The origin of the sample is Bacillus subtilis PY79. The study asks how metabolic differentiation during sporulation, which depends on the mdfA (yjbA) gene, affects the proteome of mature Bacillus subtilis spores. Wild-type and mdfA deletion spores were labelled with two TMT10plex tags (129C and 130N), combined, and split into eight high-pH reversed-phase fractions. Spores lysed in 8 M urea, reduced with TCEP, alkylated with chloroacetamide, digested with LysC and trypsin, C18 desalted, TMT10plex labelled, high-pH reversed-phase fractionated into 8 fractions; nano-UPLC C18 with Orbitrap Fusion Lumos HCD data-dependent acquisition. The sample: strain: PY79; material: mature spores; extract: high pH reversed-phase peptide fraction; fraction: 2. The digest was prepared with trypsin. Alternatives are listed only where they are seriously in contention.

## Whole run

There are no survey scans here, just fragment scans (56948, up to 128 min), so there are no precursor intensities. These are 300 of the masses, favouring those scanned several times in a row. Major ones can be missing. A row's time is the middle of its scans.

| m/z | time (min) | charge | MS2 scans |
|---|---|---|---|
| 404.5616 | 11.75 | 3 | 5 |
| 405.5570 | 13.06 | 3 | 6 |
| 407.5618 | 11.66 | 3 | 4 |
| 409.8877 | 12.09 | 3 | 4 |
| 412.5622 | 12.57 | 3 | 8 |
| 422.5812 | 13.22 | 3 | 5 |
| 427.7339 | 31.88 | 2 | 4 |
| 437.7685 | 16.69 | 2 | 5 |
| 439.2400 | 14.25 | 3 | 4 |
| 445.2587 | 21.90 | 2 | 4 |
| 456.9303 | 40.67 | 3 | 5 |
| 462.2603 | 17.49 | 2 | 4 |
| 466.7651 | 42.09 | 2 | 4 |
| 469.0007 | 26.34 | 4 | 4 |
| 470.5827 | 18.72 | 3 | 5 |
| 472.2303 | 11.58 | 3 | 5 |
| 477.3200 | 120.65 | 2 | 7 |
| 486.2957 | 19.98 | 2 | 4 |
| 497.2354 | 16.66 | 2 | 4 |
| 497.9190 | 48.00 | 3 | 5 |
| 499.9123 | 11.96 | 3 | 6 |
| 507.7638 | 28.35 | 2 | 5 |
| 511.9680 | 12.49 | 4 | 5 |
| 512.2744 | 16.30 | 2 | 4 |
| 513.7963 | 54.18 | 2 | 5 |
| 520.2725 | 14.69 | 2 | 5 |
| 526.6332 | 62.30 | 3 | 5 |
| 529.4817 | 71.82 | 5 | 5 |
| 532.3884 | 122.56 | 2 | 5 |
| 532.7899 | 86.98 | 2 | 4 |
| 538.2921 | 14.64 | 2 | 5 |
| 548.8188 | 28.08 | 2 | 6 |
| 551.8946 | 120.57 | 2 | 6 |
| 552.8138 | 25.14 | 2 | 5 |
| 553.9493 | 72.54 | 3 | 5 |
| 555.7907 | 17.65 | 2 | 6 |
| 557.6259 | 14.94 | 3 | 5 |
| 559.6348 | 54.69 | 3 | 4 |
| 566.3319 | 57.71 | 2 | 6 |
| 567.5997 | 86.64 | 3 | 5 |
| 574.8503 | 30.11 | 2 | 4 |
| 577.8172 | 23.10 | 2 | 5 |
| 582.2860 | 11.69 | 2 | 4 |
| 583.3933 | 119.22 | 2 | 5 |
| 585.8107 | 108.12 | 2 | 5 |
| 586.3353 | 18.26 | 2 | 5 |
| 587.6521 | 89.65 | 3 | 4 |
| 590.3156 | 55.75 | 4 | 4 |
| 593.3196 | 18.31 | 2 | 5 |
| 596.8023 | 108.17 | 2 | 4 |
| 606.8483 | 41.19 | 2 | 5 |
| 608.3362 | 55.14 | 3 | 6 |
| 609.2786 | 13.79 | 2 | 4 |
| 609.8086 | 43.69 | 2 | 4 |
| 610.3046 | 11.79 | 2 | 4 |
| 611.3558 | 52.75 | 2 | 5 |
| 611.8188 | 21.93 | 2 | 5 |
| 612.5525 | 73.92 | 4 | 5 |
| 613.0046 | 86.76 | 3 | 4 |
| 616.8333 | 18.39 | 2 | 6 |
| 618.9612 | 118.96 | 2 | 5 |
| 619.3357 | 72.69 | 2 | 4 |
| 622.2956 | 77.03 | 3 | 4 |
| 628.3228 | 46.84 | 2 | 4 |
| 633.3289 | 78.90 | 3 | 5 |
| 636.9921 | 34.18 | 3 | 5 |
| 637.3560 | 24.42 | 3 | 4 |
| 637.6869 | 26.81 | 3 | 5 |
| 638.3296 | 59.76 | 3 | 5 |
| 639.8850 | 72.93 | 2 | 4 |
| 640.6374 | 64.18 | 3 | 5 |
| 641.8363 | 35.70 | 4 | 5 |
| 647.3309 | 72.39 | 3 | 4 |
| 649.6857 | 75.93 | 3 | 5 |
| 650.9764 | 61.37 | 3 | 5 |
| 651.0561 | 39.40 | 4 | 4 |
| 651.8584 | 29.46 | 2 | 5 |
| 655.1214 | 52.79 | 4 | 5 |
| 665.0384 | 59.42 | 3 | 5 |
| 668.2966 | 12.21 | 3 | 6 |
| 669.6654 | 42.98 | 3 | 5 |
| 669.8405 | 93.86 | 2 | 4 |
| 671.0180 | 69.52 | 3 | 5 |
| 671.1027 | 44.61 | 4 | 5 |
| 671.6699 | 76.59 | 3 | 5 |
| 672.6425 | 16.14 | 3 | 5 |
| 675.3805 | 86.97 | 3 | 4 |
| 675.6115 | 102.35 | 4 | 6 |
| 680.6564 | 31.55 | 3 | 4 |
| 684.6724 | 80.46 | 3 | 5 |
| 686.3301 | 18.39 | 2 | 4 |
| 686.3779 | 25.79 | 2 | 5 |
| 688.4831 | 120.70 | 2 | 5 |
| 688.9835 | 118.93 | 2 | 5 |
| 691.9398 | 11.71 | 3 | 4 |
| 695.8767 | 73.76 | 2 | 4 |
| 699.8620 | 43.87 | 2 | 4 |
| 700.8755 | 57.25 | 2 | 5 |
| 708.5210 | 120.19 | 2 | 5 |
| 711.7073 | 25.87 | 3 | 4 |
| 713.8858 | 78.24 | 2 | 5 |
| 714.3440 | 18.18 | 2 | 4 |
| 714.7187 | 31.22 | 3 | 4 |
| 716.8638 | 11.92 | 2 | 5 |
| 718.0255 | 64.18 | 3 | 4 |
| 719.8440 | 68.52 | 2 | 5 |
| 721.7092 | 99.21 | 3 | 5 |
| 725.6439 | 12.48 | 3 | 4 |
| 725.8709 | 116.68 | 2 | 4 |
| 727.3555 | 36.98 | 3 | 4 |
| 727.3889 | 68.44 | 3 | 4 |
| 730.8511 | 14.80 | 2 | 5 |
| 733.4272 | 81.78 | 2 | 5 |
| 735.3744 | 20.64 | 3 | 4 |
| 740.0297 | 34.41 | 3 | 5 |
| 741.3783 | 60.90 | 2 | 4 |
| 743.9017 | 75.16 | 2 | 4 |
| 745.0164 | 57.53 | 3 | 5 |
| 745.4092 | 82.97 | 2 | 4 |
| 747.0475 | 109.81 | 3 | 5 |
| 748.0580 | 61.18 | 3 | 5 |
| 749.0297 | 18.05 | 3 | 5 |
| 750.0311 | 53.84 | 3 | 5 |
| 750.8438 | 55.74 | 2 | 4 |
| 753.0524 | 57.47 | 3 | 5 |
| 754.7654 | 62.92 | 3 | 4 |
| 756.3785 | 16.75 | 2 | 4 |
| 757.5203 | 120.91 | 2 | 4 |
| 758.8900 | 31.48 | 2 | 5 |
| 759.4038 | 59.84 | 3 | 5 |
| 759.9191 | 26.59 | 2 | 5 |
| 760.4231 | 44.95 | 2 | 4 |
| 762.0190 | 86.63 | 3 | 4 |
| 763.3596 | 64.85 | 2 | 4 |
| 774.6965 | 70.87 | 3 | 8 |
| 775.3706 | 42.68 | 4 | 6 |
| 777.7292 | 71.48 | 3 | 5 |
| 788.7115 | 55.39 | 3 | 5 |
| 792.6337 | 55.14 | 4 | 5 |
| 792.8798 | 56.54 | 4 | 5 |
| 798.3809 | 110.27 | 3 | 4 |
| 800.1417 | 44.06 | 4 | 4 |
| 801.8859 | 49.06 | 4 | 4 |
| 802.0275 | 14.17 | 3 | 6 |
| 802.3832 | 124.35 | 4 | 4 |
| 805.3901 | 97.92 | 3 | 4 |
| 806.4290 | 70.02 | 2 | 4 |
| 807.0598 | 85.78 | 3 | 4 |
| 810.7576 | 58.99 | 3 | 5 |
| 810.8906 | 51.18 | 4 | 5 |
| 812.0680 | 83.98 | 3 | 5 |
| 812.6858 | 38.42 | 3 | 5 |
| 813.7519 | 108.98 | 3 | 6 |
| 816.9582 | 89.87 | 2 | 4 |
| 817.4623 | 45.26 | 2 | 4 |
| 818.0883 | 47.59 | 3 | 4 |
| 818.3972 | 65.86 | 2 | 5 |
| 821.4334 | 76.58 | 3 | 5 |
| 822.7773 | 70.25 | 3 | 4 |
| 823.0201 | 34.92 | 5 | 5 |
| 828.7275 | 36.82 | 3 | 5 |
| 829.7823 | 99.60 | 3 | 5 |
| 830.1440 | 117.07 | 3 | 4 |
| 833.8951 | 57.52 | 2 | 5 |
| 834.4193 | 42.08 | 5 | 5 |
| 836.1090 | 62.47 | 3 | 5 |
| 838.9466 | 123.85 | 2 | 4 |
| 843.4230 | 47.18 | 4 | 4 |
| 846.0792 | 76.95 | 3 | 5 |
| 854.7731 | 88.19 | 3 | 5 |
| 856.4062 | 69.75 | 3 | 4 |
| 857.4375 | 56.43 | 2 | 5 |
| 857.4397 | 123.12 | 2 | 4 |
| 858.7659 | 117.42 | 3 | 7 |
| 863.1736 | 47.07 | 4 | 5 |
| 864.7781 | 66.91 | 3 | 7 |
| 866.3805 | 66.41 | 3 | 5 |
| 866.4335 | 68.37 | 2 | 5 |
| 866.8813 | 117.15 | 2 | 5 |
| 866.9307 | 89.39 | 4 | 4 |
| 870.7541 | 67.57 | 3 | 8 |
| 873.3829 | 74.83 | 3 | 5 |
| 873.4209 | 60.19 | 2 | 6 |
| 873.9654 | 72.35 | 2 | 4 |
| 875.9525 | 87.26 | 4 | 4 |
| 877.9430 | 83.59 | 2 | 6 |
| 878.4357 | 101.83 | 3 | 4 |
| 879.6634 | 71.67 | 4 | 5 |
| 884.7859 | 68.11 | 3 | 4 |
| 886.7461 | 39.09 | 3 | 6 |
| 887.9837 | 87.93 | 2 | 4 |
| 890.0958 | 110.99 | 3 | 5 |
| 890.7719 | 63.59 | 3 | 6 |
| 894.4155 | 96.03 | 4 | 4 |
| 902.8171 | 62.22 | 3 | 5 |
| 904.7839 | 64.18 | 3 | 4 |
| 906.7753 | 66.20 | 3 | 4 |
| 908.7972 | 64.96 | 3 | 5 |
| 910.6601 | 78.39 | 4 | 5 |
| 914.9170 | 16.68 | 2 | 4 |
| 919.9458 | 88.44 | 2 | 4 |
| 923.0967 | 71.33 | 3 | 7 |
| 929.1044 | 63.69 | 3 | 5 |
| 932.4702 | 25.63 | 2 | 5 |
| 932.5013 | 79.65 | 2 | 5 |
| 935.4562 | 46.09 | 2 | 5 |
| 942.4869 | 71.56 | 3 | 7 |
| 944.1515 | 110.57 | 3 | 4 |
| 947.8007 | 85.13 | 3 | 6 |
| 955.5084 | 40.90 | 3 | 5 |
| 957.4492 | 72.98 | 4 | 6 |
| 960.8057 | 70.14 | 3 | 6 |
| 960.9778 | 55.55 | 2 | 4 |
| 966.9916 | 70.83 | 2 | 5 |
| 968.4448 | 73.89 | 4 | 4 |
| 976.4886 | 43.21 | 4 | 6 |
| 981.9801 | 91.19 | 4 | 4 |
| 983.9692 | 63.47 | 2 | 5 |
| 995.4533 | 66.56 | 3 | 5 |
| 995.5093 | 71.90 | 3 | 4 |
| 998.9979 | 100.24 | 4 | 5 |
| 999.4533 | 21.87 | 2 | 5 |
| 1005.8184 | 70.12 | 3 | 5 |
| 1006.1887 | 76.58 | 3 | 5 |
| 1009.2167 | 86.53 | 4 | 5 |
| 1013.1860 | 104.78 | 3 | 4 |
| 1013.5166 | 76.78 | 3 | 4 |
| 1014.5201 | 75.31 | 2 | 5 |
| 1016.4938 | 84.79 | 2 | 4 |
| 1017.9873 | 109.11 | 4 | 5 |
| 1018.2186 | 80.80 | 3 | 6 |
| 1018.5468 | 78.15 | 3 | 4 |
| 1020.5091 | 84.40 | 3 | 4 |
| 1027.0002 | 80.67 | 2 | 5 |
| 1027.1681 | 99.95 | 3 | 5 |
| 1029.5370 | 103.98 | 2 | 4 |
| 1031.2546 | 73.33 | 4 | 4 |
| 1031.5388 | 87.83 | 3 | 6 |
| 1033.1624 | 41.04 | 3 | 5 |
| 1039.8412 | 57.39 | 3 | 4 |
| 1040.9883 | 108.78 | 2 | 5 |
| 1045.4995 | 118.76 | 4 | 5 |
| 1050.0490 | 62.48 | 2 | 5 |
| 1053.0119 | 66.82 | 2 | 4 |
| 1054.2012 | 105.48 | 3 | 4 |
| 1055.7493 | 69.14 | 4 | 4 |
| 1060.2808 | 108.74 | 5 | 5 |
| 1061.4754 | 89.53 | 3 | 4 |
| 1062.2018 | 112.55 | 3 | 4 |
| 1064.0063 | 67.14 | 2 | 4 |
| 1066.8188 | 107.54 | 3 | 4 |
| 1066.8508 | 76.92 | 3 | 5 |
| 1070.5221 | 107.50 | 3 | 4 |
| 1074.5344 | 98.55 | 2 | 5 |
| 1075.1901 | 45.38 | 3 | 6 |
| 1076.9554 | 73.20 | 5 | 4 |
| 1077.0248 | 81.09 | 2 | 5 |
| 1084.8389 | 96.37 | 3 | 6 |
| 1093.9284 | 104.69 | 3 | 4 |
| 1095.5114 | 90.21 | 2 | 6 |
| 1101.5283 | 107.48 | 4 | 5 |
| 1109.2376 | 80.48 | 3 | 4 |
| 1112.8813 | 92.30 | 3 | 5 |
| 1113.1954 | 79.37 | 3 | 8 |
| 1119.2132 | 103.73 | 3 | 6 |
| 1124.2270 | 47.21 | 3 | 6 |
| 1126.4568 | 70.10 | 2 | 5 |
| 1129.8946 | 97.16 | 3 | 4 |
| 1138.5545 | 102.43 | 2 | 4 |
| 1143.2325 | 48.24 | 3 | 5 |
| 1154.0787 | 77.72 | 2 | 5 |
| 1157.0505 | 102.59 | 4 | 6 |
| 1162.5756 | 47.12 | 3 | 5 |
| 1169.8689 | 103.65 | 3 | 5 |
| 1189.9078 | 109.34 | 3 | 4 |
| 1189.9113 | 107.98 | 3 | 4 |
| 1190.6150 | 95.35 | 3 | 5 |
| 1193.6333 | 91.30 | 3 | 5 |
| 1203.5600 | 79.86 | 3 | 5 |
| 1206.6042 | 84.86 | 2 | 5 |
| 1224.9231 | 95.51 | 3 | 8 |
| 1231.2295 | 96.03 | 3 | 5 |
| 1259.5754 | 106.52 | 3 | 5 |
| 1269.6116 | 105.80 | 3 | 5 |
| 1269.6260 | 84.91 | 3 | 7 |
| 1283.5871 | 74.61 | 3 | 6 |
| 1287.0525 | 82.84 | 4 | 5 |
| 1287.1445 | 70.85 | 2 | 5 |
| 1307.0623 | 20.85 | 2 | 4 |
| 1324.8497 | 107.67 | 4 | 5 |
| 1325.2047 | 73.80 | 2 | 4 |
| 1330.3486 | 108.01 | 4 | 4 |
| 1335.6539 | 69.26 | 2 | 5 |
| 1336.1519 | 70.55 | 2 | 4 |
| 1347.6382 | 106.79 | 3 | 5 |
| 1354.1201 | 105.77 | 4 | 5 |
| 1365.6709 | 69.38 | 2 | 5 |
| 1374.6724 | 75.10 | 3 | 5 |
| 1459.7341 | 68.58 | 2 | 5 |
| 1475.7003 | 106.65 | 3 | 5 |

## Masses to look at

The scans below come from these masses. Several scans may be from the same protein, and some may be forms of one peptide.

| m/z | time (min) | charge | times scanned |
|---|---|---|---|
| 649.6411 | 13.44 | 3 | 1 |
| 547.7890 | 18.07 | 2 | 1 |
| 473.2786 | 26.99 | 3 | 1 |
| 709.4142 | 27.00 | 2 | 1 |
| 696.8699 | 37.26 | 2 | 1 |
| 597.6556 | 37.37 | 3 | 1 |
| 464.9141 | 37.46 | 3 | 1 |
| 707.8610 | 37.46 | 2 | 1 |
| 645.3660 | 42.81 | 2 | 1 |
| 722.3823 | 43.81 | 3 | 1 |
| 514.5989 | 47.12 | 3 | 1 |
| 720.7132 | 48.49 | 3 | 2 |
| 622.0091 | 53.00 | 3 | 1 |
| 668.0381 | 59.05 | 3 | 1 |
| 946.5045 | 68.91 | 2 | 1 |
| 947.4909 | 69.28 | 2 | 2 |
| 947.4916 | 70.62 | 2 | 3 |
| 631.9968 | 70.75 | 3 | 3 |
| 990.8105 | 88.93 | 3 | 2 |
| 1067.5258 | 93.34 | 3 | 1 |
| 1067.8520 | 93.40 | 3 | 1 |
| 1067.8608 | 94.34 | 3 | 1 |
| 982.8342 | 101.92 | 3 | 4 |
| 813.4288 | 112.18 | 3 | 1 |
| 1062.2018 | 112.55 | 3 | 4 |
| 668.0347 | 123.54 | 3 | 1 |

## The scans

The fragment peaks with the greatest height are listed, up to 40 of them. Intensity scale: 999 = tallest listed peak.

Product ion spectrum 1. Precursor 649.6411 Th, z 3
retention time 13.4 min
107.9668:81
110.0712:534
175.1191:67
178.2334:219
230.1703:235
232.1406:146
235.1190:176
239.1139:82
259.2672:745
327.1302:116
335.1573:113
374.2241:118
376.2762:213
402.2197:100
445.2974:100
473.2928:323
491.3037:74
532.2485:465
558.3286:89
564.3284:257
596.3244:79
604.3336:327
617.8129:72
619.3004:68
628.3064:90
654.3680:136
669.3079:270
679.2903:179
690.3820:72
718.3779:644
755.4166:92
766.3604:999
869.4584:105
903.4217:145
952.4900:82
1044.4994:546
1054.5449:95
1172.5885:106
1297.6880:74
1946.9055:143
Candidates:
1. [TMT6plex]-GSVMNPNDHPHGGGEGR | very strong, 99%
From: Large ribosomal subunit protein uL2 (rplB, P42919)
Peak annotations:
175.1191,y1
232.1406,y2
532.2485,y6
669.3079,y7
335.1573,y7^2
766.3604,y8
903.4217,y9
374.2241,b2
473.2928,b3
604.3336,b4
718.3779,b5
1044.4994,b8
445.2974,a3
690.3820,a5
1946.9055,precursor
235.1190,internal-HP
327.1302,internal-PND
110.0712,immonium H
230.1703,tag ion

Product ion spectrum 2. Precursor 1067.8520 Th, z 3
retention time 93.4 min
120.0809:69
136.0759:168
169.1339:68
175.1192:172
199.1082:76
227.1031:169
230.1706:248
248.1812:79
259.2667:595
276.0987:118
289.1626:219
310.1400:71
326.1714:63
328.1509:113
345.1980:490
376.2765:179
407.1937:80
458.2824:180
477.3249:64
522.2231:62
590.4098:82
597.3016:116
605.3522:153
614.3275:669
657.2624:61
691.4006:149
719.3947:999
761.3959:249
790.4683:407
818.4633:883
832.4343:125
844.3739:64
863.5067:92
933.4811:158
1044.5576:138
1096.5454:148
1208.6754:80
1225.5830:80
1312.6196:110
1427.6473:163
Candidates:
1. [TMT6plex]-N[Deamidated]LFNVPETSSNLDIN[Deamidated]SEYTAFPVENR | strong, 95%
From: Global transcriptional regulator CodY (codY, P39779)
Peak annotations:
175.1192,y1
289.1626,y2
614.3275,y5
761.3959,y6
832.4343,y7
933.4811,y8
1096.5454,y9
1225.5830,y10
1312.6196,y11
1427.6473,y12
345.1980,b1
458.2824,b2
605.3522,b3
719.3947,b4
818.4633,b5
1044.5576,b7
597.3016,y5-NH3
691.4006,a4
790.4683,a5
199.1082,internal-PE-CO
227.1031,internal-PE
310.1400,internal-PET-H2O
326.1714,internal-VPE
328.1509,internal-PET
120.0809,immonium F
136.0759,immonium Y
230.1706,tag ion

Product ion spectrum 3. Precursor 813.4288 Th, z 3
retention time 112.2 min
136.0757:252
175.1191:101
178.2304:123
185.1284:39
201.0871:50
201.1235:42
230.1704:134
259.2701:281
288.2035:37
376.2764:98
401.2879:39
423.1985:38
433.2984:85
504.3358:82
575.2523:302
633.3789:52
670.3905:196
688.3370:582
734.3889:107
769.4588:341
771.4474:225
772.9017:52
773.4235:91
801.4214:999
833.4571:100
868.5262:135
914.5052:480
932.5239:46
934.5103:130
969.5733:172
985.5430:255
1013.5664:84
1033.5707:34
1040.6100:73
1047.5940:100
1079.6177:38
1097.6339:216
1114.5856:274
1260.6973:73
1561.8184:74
Candidates:
1. [TMT6plex]-DDDLILAEYGATVVGM[Oxidation]EILR | very strong, 99%
From: Global transcriptional regulator CodY (codY, P39779)
Peak annotations:
175.1191,y1
288.2035,y2
401.2879,y3
734.3889,y6
833.4571,y7
932.5239,y8
1033.5707,y9
575.2523,b3
688.3370,b4
801.4214,b5
914.5052,b6
985.5430,b7
1114.5856,b8
670.3905,y6-CH4SO
769.4588,y7-CH4SO
868.5262,y8-CH4SO
969.5733,y9-CH4SO
1040.6100,y10-CH4SO
1097.6339,y11-CH4SO
1260.6973,y12-CH4SO
773.4235,a5
185.1284,internal-LA
201.0871,internal-AE
201.1235,internal-TV
136.0757,immonium Y
230.1704,tag ion

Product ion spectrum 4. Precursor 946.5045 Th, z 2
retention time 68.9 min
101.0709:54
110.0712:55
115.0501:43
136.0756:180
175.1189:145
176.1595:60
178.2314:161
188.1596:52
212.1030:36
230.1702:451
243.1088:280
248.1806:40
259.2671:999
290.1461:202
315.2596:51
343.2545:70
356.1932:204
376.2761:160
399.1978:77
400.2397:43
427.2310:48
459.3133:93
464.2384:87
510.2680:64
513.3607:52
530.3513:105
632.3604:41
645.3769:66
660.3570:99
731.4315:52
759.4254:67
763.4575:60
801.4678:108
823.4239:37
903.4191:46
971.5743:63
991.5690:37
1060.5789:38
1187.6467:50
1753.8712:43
Candidates:
1. [TMT6plex]-LLGYSINQQIENDR | strong, 90%
From: Global transcriptional regulator CodY (codY, P39779)
Peak annotations:
175.1189,y1
290.1461,y2
343.2545,b1
513.3607,b3
763.4575,b5
315.2596,a1
101.0709,immonium Q
136.0756,immonium Y
230.1702,tag ion

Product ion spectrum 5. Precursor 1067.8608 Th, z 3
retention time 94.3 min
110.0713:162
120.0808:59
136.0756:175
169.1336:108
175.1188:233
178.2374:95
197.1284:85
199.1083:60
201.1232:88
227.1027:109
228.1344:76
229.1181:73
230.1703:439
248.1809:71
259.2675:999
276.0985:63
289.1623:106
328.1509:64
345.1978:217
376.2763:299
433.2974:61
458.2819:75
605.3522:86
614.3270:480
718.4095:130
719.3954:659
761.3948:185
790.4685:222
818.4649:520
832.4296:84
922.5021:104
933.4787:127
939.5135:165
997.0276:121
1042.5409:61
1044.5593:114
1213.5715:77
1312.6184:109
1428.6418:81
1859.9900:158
Candidates:
1. [TMT6plex]-N[Deamidated]LFNVPETSSNLDINSEYTAFPVENR isolated at M+1 | strong, 85%
From: Global transcriptional regulator CodY (codY, P39779)
Peak annotations:
175.1188,y1
289.1623,y2
614.3270,y5
761.3948,y6
832.4296,y7
933.4787,y8
1312.6184,y11
345.1978,b1
458.2819,b2
605.3522,b3
719.3954,b4
818.4649,b5
1044.5593,b7
790.4685,a5
169.1336,internal-VP-CO
197.1284,internal-VP
199.1083,internal-PE-CO
201.1232,internal-LD-CO
227.1027,internal-PE
228.1344,internal-NL
229.1181,internal-LD
328.1509,internal-PET
120.0808,immonium F
136.0756,immonium Y
230.1703,tag ion

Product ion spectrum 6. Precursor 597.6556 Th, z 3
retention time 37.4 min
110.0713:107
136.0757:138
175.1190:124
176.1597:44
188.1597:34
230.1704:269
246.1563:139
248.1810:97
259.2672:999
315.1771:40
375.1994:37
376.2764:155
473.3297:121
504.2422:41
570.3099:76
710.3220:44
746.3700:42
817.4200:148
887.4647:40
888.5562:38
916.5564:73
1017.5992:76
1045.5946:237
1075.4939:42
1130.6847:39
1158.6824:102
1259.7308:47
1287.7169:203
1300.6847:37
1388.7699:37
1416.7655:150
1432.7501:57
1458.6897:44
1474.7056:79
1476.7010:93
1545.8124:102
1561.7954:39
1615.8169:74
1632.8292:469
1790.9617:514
Candidates:
1. [TMT6plex]-EK[TMT6plex]AEEIEEEAR | very strong, 99%
From: Global transcriptional regulator CodY (codY, P39779)
Peak annotations:
175.1190,y1
246.1563,y2
375.1994,y3
504.2422,y4
746.3700,y6
1075.4939,y9
1432.7501,y10
916.5564,b4
1045.5946,b5
1158.6824,b6
1287.7169,b7
1416.7655,b8
1545.8124,b9
888.5562,a4
1017.5992,a5
1130.6847,a6
1259.7308,a7
1388.7699,a8
1790.9617,precursor
230.1704,tag ion

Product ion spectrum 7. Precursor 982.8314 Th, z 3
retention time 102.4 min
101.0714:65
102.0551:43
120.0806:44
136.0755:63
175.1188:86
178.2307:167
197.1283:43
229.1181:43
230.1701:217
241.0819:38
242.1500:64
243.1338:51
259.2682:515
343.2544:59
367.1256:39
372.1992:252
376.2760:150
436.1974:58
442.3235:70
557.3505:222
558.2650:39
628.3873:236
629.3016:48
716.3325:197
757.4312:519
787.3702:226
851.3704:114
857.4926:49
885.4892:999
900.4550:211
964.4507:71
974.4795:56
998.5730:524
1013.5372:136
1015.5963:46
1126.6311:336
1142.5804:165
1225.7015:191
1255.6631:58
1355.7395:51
Candidates:
1. [TMT6plex]-IVDAEQLQVEEGSLEIIASAADGGM[Oxidation]R | very strong, 99%
From: DNA polymerase III subunit tau (dnaX, P09122)
Peak annotations:
175.1188,y1
436.1974,y4
851.3704,y9
964.4507,y10
343.2544,b1
442.3235,b2
557.3505,b3
628.3873,b4
757.4312,b5
885.4892,b6
998.5730,b7
1126.6311,b8
1225.7015,b9
372.1992,y4-CH4SO
558.2650,y6-CH4SO
629.3016,y7-CH4SO
716.3325,y8-CH4SO
787.3702,y9-CH4SO
900.4550,y10-CH4SO
1013.5372,y11-CH4SO
1142.5804,y12-CH4SO
1255.6631,y13-CH4SO
857.4926,a6
229.1181,internal-VE
242.1500,internal-QL
243.1338,internal-LE
101.0714,immonium Q
102.0551,immonium E
230.1701,tag ion

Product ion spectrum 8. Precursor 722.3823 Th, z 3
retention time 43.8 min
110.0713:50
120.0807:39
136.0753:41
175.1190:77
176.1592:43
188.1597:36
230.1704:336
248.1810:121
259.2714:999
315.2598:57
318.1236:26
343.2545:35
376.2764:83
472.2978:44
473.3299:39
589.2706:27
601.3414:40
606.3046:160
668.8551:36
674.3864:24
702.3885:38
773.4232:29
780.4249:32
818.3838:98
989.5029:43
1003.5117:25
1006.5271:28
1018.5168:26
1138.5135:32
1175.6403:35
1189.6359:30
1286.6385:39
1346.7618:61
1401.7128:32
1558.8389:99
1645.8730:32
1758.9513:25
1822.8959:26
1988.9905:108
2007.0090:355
Candidates:
1. [TMT6plex]-LEETASEK[TMT6plex]PDSIAC[Carbamidomethyl]R isolated at M+1 | very strong, 99%
From: Long-chain-fatty-acid--CoA ligase (lcfB, O07610)
Peak annotations:
175.1190,y1
606.3046,y5
818.3838,y7
1175.6403,y8
343.2545,b1
472.2978,b2
601.3414,b3
702.3885,b4
773.4232,b5
989.5029,b7
1346.7618,b8
1558.8389,b10
1645.8730,b11
1758.9513,b12
318.1236,y2-NH3
315.2598,a1
230.1704,tag ion

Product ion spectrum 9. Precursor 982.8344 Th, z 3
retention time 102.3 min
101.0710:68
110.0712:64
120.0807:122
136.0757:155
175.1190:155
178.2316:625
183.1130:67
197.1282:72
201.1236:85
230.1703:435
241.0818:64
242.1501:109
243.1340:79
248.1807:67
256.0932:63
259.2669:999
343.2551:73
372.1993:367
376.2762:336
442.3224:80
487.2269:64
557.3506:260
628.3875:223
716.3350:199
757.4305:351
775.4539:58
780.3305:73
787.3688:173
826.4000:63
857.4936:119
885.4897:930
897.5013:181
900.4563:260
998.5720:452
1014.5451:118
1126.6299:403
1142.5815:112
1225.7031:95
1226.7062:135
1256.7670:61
The same precursor as scan 7 and at about the same time. Shared peaks include that scan's b3, b4, b5, b6, b7, b8, b9 and y1.
Candidates:
1. [TMT6plex]-IVDAEQLQVEEGSLEIIASAADGGM[Oxidation]R | strong, 90%
From: DNA polymerase III subunit tau (dnaX, P09122)
Peak annotations:
175.1190,y1
780.3305,y8
343.2551,b1
442.3224,b2
557.3506,b3
628.3875,b4
757.4305,b5
885.4897,b6
998.5720,b7
1126.6299,b8
1225.7031,b9
372.1993,y4-CH4SO
487.2269,y5-CH4SO
716.3350,y8-CH4SO
787.3688,y9-CH4SO
900.4563,y10-CH4SO
1142.5815,y12-CH4SO
857.4936,a6
101.0710,immonium Q
230.1703,tag ion
1226.7062,b9 iso1

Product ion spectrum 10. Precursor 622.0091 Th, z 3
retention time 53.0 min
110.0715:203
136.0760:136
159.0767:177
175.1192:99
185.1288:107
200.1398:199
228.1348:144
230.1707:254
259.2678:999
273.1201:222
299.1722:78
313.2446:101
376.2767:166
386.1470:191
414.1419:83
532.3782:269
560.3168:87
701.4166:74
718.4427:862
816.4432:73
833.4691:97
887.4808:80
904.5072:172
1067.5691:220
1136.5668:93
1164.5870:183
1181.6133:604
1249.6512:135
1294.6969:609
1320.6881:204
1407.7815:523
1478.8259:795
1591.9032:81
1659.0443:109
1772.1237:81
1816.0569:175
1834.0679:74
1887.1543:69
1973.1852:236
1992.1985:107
Candidates:
1. SANIALINYADGEK[TMT6plex]R | very strong, 99%
From: Large ribosomal subunit protein uL2 (rplB, P42919)
Peak annotations:
175.1192,y1
532.3782,y2
718.4427,y4
833.4691,y5
904.5072,y6
1067.5691,y7
1181.6133,y8
1294.6969,y9
1407.7815,y10
1478.8259,y11
1591.9032,y12
159.0767,b2
273.1201,b3
701.4166,y4-NH3
816.4432,y5-NH3
887.4808,y6-NH3
1164.5870,y8-NH3
185.1288,internal-IA
200.1398,internal-NI-CO
228.1348,internal-NI
299.1722,internal-ANI
136.0760,immonium Y
230.1707,tag ion

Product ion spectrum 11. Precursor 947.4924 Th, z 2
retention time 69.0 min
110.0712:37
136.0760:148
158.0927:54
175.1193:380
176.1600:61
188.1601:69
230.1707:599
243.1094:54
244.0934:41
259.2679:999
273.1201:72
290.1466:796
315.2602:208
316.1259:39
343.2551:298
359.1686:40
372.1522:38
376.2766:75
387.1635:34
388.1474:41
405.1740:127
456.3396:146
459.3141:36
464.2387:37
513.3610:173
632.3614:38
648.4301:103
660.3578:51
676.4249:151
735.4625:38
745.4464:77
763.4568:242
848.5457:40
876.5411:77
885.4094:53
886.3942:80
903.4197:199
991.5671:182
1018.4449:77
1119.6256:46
Against scan 4, the neutral mass is about 1.98 Da heavier. Shared peaks include scan 4's b1, b3, b5, y1 and y2.
Candidates:
1. [TMT6plex]-LLGYSIN[Deamidated]QQIEN[Deamidated]DR | very strong, 99%
From: Global transcriptional regulator CodY (codY, P39779)
Peak annotations:
175.1193,y1
290.1466,y2
405.1740,y3
903.4197,y7
1018.4449,y8
343.2551,b1
456.3396,b2
513.3610,b3
676.4249,b4
763.4568,b5
876.5411,b6
991.5671,b7
1119.6256,b8
158.0927,y1-NH3
273.1201,y2-NH3
387.1635,y3-H2O
388.1474,y3-NH3
885.4094,y7-H2O
886.3942,y7-NH3
745.4464,b5-H2O
315.2602,a1
648.4301,a4
735.4625,a5
848.5457,a6
244.0934,internal-N[Deamidated]Q
372.1522,internal-N[Deamidated]QQ
136.0760,immonium Y
230.1707,tag ion

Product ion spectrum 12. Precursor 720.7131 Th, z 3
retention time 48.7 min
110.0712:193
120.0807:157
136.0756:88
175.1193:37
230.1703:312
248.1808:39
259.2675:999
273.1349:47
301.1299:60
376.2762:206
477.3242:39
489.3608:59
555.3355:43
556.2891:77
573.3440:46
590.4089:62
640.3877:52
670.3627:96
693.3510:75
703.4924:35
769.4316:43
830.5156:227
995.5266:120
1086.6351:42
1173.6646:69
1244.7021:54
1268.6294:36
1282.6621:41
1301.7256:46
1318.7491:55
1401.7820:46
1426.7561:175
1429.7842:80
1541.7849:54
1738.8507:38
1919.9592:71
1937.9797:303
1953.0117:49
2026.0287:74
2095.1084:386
Candidates:
1. [TMT6plex]-M[Oxidation]LEDRQFPEEYTK[TMT6plex] | strong, 90%
From: Global transcriptional regulator CodY (codY, P39779)
Peak annotations:
376.2762,y1
477.3242,y2
640.3877,y3
769.4316,y4
995.5266,y6
1426.7561,y9
1541.7849,y10
555.3355,b3-CH4SO
670.3627,b4-CH4SO
120.0807,immonium F
136.0756,immonium Y
230.1703,tag ion

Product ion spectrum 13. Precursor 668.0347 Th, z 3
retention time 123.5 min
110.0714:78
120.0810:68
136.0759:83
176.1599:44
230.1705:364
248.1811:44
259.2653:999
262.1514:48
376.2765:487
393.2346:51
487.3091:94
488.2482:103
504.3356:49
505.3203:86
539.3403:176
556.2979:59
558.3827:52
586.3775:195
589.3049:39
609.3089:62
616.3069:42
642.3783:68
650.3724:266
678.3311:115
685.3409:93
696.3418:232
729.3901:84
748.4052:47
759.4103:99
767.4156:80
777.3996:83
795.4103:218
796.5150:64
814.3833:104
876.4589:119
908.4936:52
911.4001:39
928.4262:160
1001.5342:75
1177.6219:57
Candidates:
1. [TMT6plex]-EVEEVLYSHPDVK[TMT6plex] | weak, 60%
From: Long-chain-fatty-acid--CoA ligase (lcfB, O07610), if the peptide is right
Peak annotations:
376.2765,y1
110.0714,immonium H
136.0759,immonium Y
230.1705,tag ion
Further peaks fit a co-eluting peptide: [TMT6plex]-YYEENPTFIQPESR, 3+, precursor 668.00. Ions: y2 262.1514, y4 488.2482, b2 556.2979, y5 616.3069, b3 685.3409, y6 729.3901, b4 814.3833, y7 876.4589, b5 928.4262

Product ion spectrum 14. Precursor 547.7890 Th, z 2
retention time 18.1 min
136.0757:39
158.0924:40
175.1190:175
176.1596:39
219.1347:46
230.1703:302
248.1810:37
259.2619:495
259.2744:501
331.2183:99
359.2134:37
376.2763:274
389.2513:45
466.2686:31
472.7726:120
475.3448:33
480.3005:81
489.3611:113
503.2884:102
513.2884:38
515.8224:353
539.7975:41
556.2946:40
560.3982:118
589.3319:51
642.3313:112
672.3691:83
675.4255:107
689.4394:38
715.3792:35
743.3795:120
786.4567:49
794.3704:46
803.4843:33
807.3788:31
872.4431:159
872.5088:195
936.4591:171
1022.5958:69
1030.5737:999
Candidates:
1. [TMT6plex]-EM[Oxidation]AETLR | strong, 90%
From: Global transcriptional regulator CodY (codY, P39779)
Peak annotations:
175.1190,y1
389.2513,y3
589.3319,y5
359.2134,b1
807.3788,b5
158.0924,y1-NH3
672.3691,y6-CH4SO
513.2884,b3-CH4SO
642.3313,b4-CH4SO
743.3795,b5-CH4SO
331.2183,a1
230.1703,tag ion

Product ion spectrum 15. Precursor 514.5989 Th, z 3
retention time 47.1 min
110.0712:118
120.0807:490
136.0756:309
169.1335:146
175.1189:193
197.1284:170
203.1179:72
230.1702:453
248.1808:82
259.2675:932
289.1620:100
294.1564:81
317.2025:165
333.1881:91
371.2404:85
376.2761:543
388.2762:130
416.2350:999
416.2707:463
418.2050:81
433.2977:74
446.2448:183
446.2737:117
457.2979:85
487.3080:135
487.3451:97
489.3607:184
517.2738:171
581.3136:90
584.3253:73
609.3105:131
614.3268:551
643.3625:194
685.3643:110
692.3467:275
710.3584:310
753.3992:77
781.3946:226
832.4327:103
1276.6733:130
Compared with scan 2, this peptide measures about 1659.76 Da lighter. The peaks in common include that scan's y1, y2, y5 and y7.
Candidates:
1. [TMT6plex]-SEYTAFPVENR | very strong, 99%
From: Global transcriptional regulator CodY (codY, P39779)
Peak annotations:
175.1189,y1
289.1620,y2
418.2050,y3
517.2738,y4
614.3268,y5
832.4327,y7
317.2025,b1
446.2448,b2
609.3105,b3
710.3584,b4
781.3946,b5
692.3467,b4-H2O
581.3136,a3
753.3992,a5
120.0807,immonium F
136.0756,immonium Y
230.1702,tag ion

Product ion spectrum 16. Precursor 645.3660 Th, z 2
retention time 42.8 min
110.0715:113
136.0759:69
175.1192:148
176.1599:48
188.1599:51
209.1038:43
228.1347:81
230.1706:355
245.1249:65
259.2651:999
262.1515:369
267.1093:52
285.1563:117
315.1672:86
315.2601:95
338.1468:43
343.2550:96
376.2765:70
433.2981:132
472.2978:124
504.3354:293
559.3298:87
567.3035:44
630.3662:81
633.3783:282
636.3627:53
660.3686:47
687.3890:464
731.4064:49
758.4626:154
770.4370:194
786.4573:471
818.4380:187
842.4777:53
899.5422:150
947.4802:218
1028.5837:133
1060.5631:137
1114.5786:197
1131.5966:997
Candidates:
1. [TMT6plex]-LESAGVIESR | very strong, 99%
From: Global transcriptional regulator CodY (codY, P39779)
Peak annotations:
175.1192,y1
262.1515,y2
660.3686,y6
731.4064,y7
818.4380,y8
947.4802,y9
343.2550,b1
472.2978,b2
559.3298,b3
630.3662,b4
687.3890,b5
786.4573,b6
899.5422,b7
1028.5837,b8
245.1249,y2-NH3
315.2601,a1
758.4626,a6
636.3627,precursor-H2O^2
228.1347,internal-AGV
315.1672,internal-SAGV
230.1706,tag ion

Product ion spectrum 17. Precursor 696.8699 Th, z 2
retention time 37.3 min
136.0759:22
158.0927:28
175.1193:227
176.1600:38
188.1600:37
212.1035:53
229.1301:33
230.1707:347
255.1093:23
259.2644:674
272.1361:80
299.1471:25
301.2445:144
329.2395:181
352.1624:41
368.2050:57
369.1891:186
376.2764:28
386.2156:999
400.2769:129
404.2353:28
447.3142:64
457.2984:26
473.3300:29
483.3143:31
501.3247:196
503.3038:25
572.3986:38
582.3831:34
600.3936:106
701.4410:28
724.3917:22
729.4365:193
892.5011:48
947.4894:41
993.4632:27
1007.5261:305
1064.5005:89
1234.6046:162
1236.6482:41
Candidates:
1. [TMT6plex]-VATVEYDPNR | very strong, 99%
From: Large ribosomal subunit protein uL2 (rplB, P42919)
Peak annotations:
175.1193,y1
386.2156,y3
993.4632,y8
1064.5005,y9
329.2395,b1
400.2769,b2
501.3247,b3
600.3936,b4
729.4365,b5
892.5011,b6
1007.5261,b7
158.0927,y1-NH3
272.1361,y2-NH3
368.2050,y3-H2O
369.1891,y3-NH3
483.3143,b3-H2O
582.3831,b4-H2O
301.2445,a1
473.3300,a3
572.3986,a4
701.4410,a5
212.1035,internal-PN
136.0759,immonium Y
230.1707,tag ion

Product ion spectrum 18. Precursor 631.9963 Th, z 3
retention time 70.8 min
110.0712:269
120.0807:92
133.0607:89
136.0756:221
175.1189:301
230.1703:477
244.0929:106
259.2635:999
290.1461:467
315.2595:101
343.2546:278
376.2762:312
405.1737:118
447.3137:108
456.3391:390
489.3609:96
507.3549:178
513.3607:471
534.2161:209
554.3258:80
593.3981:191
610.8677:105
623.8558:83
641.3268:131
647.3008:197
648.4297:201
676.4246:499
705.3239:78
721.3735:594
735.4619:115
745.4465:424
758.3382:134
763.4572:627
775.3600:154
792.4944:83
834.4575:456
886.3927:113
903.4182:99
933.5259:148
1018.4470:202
The same neutral mass as scan 11, in a different charge state, but 2 min later. Recurring here: that scan's b3, b4, b5, y1, y2, y3, y7 and y8.
Candidates:
1. [TMT6plex]-LLGYSIN[Deamidated]QQIEN[Deamidated]DR | strong, 95%
From: Global transcriptional regulator CodY (codY, P39779)
Peak annotations:
175.1189,y1
290.1461,y2
405.1737,y3
534.2161,y4
647.3008,y5
775.3600,y6
903.4182,y7
1018.4470,y8
343.2546,b1
456.3391,b2
513.3607,b3
676.4246,b4
763.4572,b5
758.3382,y6-NH3
886.3927,y7-NH3
745.4465,b5-H2O
315.2595,a1
648.4297,a4
735.4619,a5
244.0929,internal-N[Deamidated]Q
136.0756,immonium Y
230.1703,tag ion

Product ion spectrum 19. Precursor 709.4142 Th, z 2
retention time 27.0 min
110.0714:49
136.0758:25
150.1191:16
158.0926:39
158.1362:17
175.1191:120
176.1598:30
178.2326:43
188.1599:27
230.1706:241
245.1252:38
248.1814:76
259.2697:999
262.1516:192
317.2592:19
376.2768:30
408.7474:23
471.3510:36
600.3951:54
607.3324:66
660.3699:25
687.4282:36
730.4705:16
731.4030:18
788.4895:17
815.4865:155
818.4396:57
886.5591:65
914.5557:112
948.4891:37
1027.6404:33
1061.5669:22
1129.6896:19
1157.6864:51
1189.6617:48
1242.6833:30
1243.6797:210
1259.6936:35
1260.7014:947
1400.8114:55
Relative to scan 16, this peptide measures about 128.10 Da heavier. Shared peaks include that scan's y1, y2, y6, y7 and y8. Moved by the same mass: that scan's b1 to 471.3510 (b2 here), b2 to 600.3951 (b3 here), b3 to 687.4282 (b4 here), b5 to 815.4865 (b6 here), b6 to 914.5557 (b7 here).
Candidates:
1. [TMT6plex]-KLESAGVIESR | moderate, 75%
2. K[TMT6plex]LESAGVIESR | very weak, 25%
Positional isomers that this scan does not fully resolve.
From: Global transcriptional regulator CodY (codY, P39779)
Peak annotations (best match):
175.1191,y1
262.1516,y2
660.3699,y6
731.4030,y7
818.4396,y8
471.3510,b2
600.3951,b3
687.4282,b4
815.4865,b6
914.5557,b7
1027.6404,b8
158.0926,y1-NH3
245.1252,y2-NH3
886.5591,a7
230.1706,tag ion

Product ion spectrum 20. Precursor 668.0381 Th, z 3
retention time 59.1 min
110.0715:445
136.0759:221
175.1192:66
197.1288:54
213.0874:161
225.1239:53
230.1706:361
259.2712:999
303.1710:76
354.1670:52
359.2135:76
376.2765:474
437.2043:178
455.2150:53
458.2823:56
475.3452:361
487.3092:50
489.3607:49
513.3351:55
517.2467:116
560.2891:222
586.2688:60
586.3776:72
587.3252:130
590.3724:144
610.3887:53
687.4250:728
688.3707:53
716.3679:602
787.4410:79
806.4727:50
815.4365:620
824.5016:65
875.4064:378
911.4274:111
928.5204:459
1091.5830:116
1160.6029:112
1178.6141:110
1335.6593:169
Candidates:
1. [TMT6plex]-EVEEVLYSHPDVK[TMT6plex] | very strong, 99%
From: Long-chain-fatty-acid--CoA ligase (lcfB, O07610)
Peak annotations:
376.2765,y1
475.3452,y2
590.3724,y3
687.4250,y4
359.2135,b1
458.2823,b2
587.3252,b3
716.3679,b4
815.4365,b5
928.5204,b6
1091.5830,b7
1178.6141,b8
806.4727,y5-H2O
1160.6029,b8-H2O
688.3707,a4
787.4410,a5
213.0874,internal-PD
110.0715,immonium H
136.0759,immonium Y
230.1706,tag ion

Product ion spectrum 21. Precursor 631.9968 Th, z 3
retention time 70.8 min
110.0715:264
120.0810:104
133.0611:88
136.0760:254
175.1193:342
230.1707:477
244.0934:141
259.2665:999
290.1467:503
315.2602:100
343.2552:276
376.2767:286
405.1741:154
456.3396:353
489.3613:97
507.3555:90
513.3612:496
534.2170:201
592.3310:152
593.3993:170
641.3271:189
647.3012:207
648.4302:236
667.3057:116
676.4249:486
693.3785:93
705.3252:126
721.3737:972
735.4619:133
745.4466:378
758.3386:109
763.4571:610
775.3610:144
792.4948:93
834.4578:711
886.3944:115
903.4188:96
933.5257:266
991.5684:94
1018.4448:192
The same precursor as scan 18 and at about the same time. Shared peaks include that scan's y1, y2, y3, y4, y5, y6, y7 and y8.
Candidates:
1. [TMT6plex]-LLGYSIN[Deamidated]QQIEN[Deamidated]DR | very strong, 99%
From: Global transcriptional regulator CodY (codY, P39779)
Peak annotations:
175.1193,y1
290.1467,y2
405.1741,y3
534.2170,y4
647.3012,y5
775.3610,y6
903.4188,y7
1018.4448,y8
343.2552,b1
456.3396,b2
513.3612,b3
676.4249,b4
763.4571,b5
991.5684,b7
758.3386,y6-NH3
886.3944,y7-NH3
745.4466,b5-H2O
315.2602,a1
648.4302,a4
735.4619,a5
244.0934,internal-N[Deamidated]Q
136.0760,immonium Y
230.1707,tag ion

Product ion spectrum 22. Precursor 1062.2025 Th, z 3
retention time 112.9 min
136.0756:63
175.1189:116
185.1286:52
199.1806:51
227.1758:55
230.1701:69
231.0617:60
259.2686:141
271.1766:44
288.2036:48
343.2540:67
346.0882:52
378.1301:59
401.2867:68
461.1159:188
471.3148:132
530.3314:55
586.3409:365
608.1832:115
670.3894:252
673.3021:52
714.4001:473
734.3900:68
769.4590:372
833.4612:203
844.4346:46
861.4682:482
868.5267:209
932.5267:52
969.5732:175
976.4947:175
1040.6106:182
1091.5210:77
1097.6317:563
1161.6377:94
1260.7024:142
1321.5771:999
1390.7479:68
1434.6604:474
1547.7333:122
Compared with scan 3, the neutral mass is about 746.32 Da heavier. The peaks in common include scan 3's y1, y2, y3, y6, y7 and y8. Shifted by that mass: that scan's b3 to 1321.5771 (b9 here), b4 to 1434.6604 (b10 here), b5 to 1547.7333 (b11 here).
Candidates:
1. [TMT6plex]-LQDQFN[Deamidated]DDDLILAEYGATVVGM[Oxidation]EILR | very strong, 99%
From: Global transcriptional regulator CodY (codY, P39779)
Peak annotations:
175.1189,y1
288.2036,y2
401.2867,y3
530.3314,y4
734.3900,y6
833.4612,y7
932.5267,y8
1161.6377,y11
343.2540,b1
471.3148,b2
586.3409,b3
714.4001,b4
861.4682,b5
976.4947,b6
1091.5210,b7
1321.5771,b9
1434.6604,b10
1547.7333,b11
271.1766,y2-NH3
670.3894,y6-CH4SO
769.4590,y7-CH4SO
868.5267,y8-CH4SO
969.5732,y9-CH4SO
1040.6106,y10-CH4SO
1097.6317,y11-CH4SO
1260.7024,y12-CH4SO
844.4346,b5-NH3
185.1286,internal-LA
199.1806,internal-LI-CO
227.1758,internal-LI
231.0617,internal-N[Deamidated]D
346.0882,internal-N[Deamidated]DD
378.1301,internal-FN[Deamidated]D
461.1159,internal-N[Deamidated]DDD
136.0756,immonium Y
230.1701,tag ion

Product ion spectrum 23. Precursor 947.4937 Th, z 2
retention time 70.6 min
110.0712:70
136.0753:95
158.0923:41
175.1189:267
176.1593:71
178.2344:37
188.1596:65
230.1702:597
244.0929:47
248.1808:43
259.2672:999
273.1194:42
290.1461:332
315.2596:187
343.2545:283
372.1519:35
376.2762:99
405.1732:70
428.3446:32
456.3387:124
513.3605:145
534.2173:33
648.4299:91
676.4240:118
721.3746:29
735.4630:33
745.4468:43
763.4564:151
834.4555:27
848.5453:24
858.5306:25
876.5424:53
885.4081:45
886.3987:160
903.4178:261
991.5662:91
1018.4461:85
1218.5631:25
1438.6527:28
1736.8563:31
Same precursor as scan 11, but 2 min later. Shared peaks include that scan's b5, b6, b7, y1, y2, y3, y7 and y8.
Candidates:
1. [TMT6plex]-LLGYSIN[Deamidated]QQIEN[Deamidated]DR | very strong, 99%
From: Global transcriptional regulator CodY (codY, P39779)
Peak annotations:
175.1189,y1
290.1461,y2
405.1732,y3
534.2173,y4
903.4178,y7
1018.4461,y8
1218.5631,y10
1438.6527,y12
343.2545,b1
456.3387,b2
513.3605,b3
676.4240,b4
763.4564,b5
876.5424,b6
991.5662,b7
158.0923,y1-NH3
273.1194,y2-NH3
885.4081,y7-H2O
886.3987,y7-NH3
745.4468,b5-H2O
858.5306,b6-H2O
315.2596,a1
428.3446,a2
648.4299,a4
735.4630,a5
848.5453,a6
244.0929,internal-N[Deamidated]Q
372.1519,internal-N[Deamidated]QQ
136.0753,immonium Y
230.1702,tag ion

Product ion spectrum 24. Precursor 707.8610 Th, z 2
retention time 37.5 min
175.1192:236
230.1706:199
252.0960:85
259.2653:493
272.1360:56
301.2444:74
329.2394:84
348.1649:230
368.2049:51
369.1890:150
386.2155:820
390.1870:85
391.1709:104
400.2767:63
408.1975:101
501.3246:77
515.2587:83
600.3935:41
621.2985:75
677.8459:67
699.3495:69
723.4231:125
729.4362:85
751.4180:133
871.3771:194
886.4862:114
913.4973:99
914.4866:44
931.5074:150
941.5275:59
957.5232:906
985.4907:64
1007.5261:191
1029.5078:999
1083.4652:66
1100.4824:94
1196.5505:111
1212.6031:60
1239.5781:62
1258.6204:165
Compared with scan 17, this peptide measures about 21.98 Da heavier. Shared peaks include scan 17's b1, b2, b3, b4, y1 and y3. Shifted by that mass: scan 17's b5 to 751.4180, b6 to 914.4866, b7 to 1029.5078.
Candidates:
1. [TMT6plex]-VATVEYDPNR plus a sodium ion in place of a proton (+21.982 Da), site not determined | strong, 90%
From: Large ribosomal subunit protein uL2 (rplB, P42919)
Peak annotations:
175.1192,y1
386.2155,y3
329.2394,b1
400.2767,b2
501.3246,b3
600.3935,b4
751.4180,b5
914.4866,b6
1029.5078,b7
272.1360,y2-NH3
368.2049,y3-H2O
369.1890,y3-NH3
301.2444,a1
723.4231,a5
886.4862,a6
699.3495,precursor-NH3^2
230.1706,tag ion

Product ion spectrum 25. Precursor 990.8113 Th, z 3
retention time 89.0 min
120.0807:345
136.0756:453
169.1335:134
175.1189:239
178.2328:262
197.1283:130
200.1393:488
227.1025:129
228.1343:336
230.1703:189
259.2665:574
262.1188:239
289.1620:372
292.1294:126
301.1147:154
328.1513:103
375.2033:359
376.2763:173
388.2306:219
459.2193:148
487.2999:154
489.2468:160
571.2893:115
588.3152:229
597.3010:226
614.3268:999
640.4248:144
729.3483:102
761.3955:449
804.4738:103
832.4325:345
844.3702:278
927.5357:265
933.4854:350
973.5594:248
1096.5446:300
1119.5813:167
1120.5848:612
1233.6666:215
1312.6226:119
Relative to scan 2, the neutral mass is about 231.12 Da lighter. Recurring here: scan 2's y1, y2, y5, y6, y7, y8, y9 and y11.
Candidates:
1. NLFNVPETSSNLDINSEYTAFPVENR | strong, 90%
From: Global transcriptional regulator CodY (codY, P39779)
Peak annotations:
175.1189,y1
289.1620,y2
614.3268,y5
761.3955,y6
832.4325,y7
933.4854,y8
1096.5446,y9
1312.6226,y11
228.1343,b2
375.2033,b3
489.2468,b4
588.3152,b5
597.3010,y5-NH3
571.2893,b5-NH3
200.1393,a2
169.1335,internal-VP-CO
197.1283,internal-VP
227.1025,internal-PE
262.1188,internal-FN
328.1513,internal-PET
120.0807,immonium F
136.0756,immonium Y

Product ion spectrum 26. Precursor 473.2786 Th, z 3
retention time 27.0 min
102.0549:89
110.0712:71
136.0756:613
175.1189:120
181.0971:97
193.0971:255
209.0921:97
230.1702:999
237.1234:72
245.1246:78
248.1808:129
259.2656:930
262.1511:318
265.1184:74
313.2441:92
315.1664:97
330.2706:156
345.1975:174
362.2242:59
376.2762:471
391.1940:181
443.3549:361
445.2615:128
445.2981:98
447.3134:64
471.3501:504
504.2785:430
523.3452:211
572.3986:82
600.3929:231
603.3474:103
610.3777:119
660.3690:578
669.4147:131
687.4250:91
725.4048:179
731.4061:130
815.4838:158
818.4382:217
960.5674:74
Against scan 16, the neutral mass is about 128.10 Da heavier. Recurring here: that scan's y1, y2, y6, y7 and y8. Moved by the same mass: scan 16's b1 to 471.3501 (b2 here), b2 to 600.3929 (b3 here), b3 to 687.4250 (b4 here), b5 to 815.4838 (b6 here).
Candidates:
1. K[TMT6plex]LESAGVIESR | very strong, 98%
From: Global transcriptional regulator CodY (codY, P39779)
Peak annotations:
175.1189,y1
262.1511,y2
391.1940,y3
504.2785,y4
603.3474,y5
660.3690,y6
731.4061,y7
818.4382,y8
471.3501,b2
600.3929,b3
687.4250,b4
815.4838,b6
245.1246,y2-NH3
669.4147,b4-H2O
330.2706,a1
443.3549,a2
572.3986,a3
315.1664,internal-SAGV
102.0549,immonium E
230.1702,tag ion

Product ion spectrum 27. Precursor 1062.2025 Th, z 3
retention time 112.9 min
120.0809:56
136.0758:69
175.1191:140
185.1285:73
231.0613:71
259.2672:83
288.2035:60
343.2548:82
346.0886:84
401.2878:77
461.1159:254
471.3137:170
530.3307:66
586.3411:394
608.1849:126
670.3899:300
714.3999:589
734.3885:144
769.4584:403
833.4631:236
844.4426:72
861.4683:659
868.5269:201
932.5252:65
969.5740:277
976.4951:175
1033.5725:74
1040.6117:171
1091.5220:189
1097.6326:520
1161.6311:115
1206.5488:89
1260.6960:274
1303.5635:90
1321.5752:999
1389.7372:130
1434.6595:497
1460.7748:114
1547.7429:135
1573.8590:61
The same precursor as scan 22 and at about the same time. Recurring here: scan 22's y1, y2, y3, y4, y6, y7, y8 and y11.
Candidates:
1. [TMT6plex]-LQDQFN[Deamidated]DDDLILAEYGATVVGM[Oxidation]EILR | very strong, 99%
From: Global transcriptional regulator CodY (codY, P39779)
Peak annotations:
175.1191,y1
288.2035,y2
401.2878,y3
530.3307,y4
734.3885,y6
833.4631,y7
932.5252,y8
1033.5725,y9
1161.6311,y11
343.2548,b1
471.3137,b2
586.3411,b3
714.3999,b4
861.4683,b5
976.4951,b6
1091.5220,b7
1206.5488,b8
1321.5752,b9
1434.6595,b10
1547.7429,b11
670.3899,y6-CH4SO
769.4584,y7-CH4SO
868.5269,y8-CH4SO
969.5740,y9-CH4SO
1040.6117,y10-CH4SO
1097.6326,y11-CH4SO
1260.6960,y12-CH4SO
1389.7372,y13-CH4SO
1460.7748,y14-CH4SO
1573.8590,y15-CH4SO
844.4426,b5-NH3
1303.5635,b9-H2O
185.1285,internal-LA
231.0613,internal-N[Deamidated]D
346.0886,internal-N[Deamidated]DD
461.1159,internal-N[Deamidated]DDD
120.0809,immonium F
136.0758,immonium Y

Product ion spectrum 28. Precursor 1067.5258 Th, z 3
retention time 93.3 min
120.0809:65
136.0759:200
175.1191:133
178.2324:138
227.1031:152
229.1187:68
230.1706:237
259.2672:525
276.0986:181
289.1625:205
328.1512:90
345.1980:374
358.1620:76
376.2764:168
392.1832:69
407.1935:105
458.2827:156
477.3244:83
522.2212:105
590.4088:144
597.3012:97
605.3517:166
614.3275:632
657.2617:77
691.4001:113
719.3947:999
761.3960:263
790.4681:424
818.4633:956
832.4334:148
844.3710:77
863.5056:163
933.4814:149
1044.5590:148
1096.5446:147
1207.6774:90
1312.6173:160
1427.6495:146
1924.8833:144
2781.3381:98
Against scan 2, the neutral mass is about 0.98 Da lighter. The peaks in common include scan 2's y1, y2, y5, y6, y7, y8, y9 and y11.
Candidates:
1. [TMT6plex]-N[Deamidated]LFNVPETSSNLDINSEYTAFPVENR | very strong, 99%
From: Global transcriptional regulator CodY (codY, P39779)
Peak annotations:
175.1191,y1
289.1625,y2
614.3275,y5
761.3960,y6
832.4334,y7
933.4814,y8
1096.5446,y9
1312.6173,y11
345.1980,b1
458.2827,b2
605.3517,b3
719.3947,b4
818.4633,b5
1044.5590,b7
597.3012,y5-NH3
691.4001,a4
790.4681,a5
227.1031,internal-PE
229.1187,internal-LD
328.1512,internal-PET
120.0809,immonium F
136.0759,immonium Y
230.1706,tag ion

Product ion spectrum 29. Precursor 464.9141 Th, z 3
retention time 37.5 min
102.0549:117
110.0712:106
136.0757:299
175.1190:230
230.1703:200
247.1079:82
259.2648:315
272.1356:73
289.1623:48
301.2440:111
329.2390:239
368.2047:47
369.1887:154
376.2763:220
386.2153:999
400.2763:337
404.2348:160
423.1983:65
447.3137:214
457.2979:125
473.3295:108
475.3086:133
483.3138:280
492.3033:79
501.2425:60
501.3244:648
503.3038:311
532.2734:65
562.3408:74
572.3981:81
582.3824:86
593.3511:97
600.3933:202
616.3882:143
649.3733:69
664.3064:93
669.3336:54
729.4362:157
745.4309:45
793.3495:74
Same neutral mass as scan 17, at another charge and at about the same time. Recurring here: that scan's b1, b2, b3, b4, b5, y1 and y3.
Candidates:
1. [TMT6plex]-VATVEYDPNR | very strong, 99%
From: Large ribosomal subunit protein uL2 (rplB, P42919)
Peak annotations:
175.1190,y1
289.1623,y2
386.2153,y3
501.2425,y4
664.3064,y5
793.3495,y6
329.2390,b1
400.2763,b2
501.3244,b3
600.3933,b4
729.4362,b5
272.1356,y2-NH3
368.2047,y3-H2O
369.1887,y3-NH3
483.3138,b3-H2O
582.3824,b4-H2O
301.2440,a1
473.3295,a3
572.3981,a4
102.0549,immonium E
136.0757,immonium Y
230.1703,tag ion
Further peaks fit a co-eluting peptide: [TMT6plex]-SSVLESDAK[TMT6plex], 3+, precursor 465.27. Ions: y1 376.2763, b2 404.2348, y2 447.3137, b3 503.3038, y3 562.3408, b4 616.3882, y4 649.3733, b5 745.4309

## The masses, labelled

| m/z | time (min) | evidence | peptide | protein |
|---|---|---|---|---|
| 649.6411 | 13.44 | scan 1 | [TMT6plex]-GSVMNPNDHPHGGGEGR | rplB |
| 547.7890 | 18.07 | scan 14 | [TMT6plex]-EM[Oxidation]AETLR | codY |
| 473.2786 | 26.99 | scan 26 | K[TMT6plex]LESAGVIESR | codY |
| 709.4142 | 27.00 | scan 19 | [TMT6plex]-KLESAGVIESR (site uncertain) | codY |
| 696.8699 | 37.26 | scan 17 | [TMT6plex]-VATVEYDPNR | rplB |
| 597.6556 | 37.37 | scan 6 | [TMT6plex]-EK[TMT6plex]AEEIEEEAR | codY |
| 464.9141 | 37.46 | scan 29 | [TMT6plex]-VATVEYDPNR | rplB |
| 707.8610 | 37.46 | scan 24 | [TMT6plex]-VATVEYDPNR with a sodium ion in place of a proton (+21.982 Da); the site is not settled | rplB |
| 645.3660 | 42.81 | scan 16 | [TMT6plex]-LESAGVIESR | codY |
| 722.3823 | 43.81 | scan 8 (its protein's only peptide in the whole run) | [TMT6plex]-LEETASEK[TMT6plex]PDSIAC[Carbamidomethyl]R isolated at M+1 | lcfB (rests on one peptide) |
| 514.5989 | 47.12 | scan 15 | [TMT6plex]-SEYTAFPVENR | codY |
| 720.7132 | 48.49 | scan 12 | [TMT6plex]-M[Oxidation]LEDRQFPEEYTK[TMT6plex] | codY |
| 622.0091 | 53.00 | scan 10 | SANIALINYADGEK[TMT6plex]R | rplB |
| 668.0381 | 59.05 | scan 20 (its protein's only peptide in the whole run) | [TMT6plex]-EVEEVLYSHPDVK[TMT6plex] | lcfB (rests on one peptide) |
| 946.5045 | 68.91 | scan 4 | [TMT6plex]-LLGYSINQQIENDR | codY |
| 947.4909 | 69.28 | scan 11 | [TMT6plex]-LLGYSIN[Deamidated]QQIEN[Deamidated]DR | codY |
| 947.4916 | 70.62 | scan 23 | [TMT6plex]-LLGYSIN[Deamidated]QQIEN[Deamidated]DR | codY |
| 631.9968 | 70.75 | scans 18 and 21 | [TMT6plex]-LLGYSIN[Deamidated]QQIEN[Deamidated]DR | codY |
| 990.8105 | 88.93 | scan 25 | NLFNVPETSSNLDINSEYTAFPVENR | codY |
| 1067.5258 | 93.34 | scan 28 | [TMT6plex]-N[Deamidated]LFNVPETSSNLDINSEYTAFPVENR | codY |
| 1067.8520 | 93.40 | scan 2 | [TMT6plex]-N[Deamidated]LFNVPETSSNLDIN[Deamidated]SEYTAFPVENR | codY |
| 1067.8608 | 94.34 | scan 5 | [TMT6plex]-N[Deamidated]LFNVPETSSNLDINSEYTAFPVENR isolated at M+1 | codY |
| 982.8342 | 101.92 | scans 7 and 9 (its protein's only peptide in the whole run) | [TMT6plex]-IVDAEQLQVEEGSLEIIASAADGGM[Oxidation]R | dnaX (rests on one peptide) |
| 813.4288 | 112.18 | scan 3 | [TMT6plex]-DDDLILAEYGATVVGM[Oxidation]EILR | codY |
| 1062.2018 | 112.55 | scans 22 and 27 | [TMT6plex]-LQDQFN[Deamidated]DDDLILAEYGATVVGM[Oxidation]EILR | codY |
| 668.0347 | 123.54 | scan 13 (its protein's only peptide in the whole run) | [TMT6plex]-EVEEVLYSHPDVK[TMT6plex] (uncertain) | lcfB, if the peptide is right (rests on one peptide) |

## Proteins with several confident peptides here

- Scans 1, 10, 17, 24 and 29: 3 peptides of Large ribosomal subunit protein uL2 (rplB, P42919). These scans cover residues 78-102 and 222-238 of its 277 residues.
- Scans 2, 3, 4, 5, 6, 11, 12, 14, 15, 16, 18, 19, 21, 22, 23, 25, 26, 27 and 28: 10 peptides of Global transcriptional regulator CodY (codY, P39779). These scans cover residues 26-32, 48-61, 65-103, 131-167 and 223-233 of its 259 residues.
- Scans 8 and 20: 2 peptides of Long-chain-fatty-acid--CoA ligase (lcfB, O07610). These scans cover residues 7-21 and 427-439 of its 513 residues. Scan 13 may belong here too.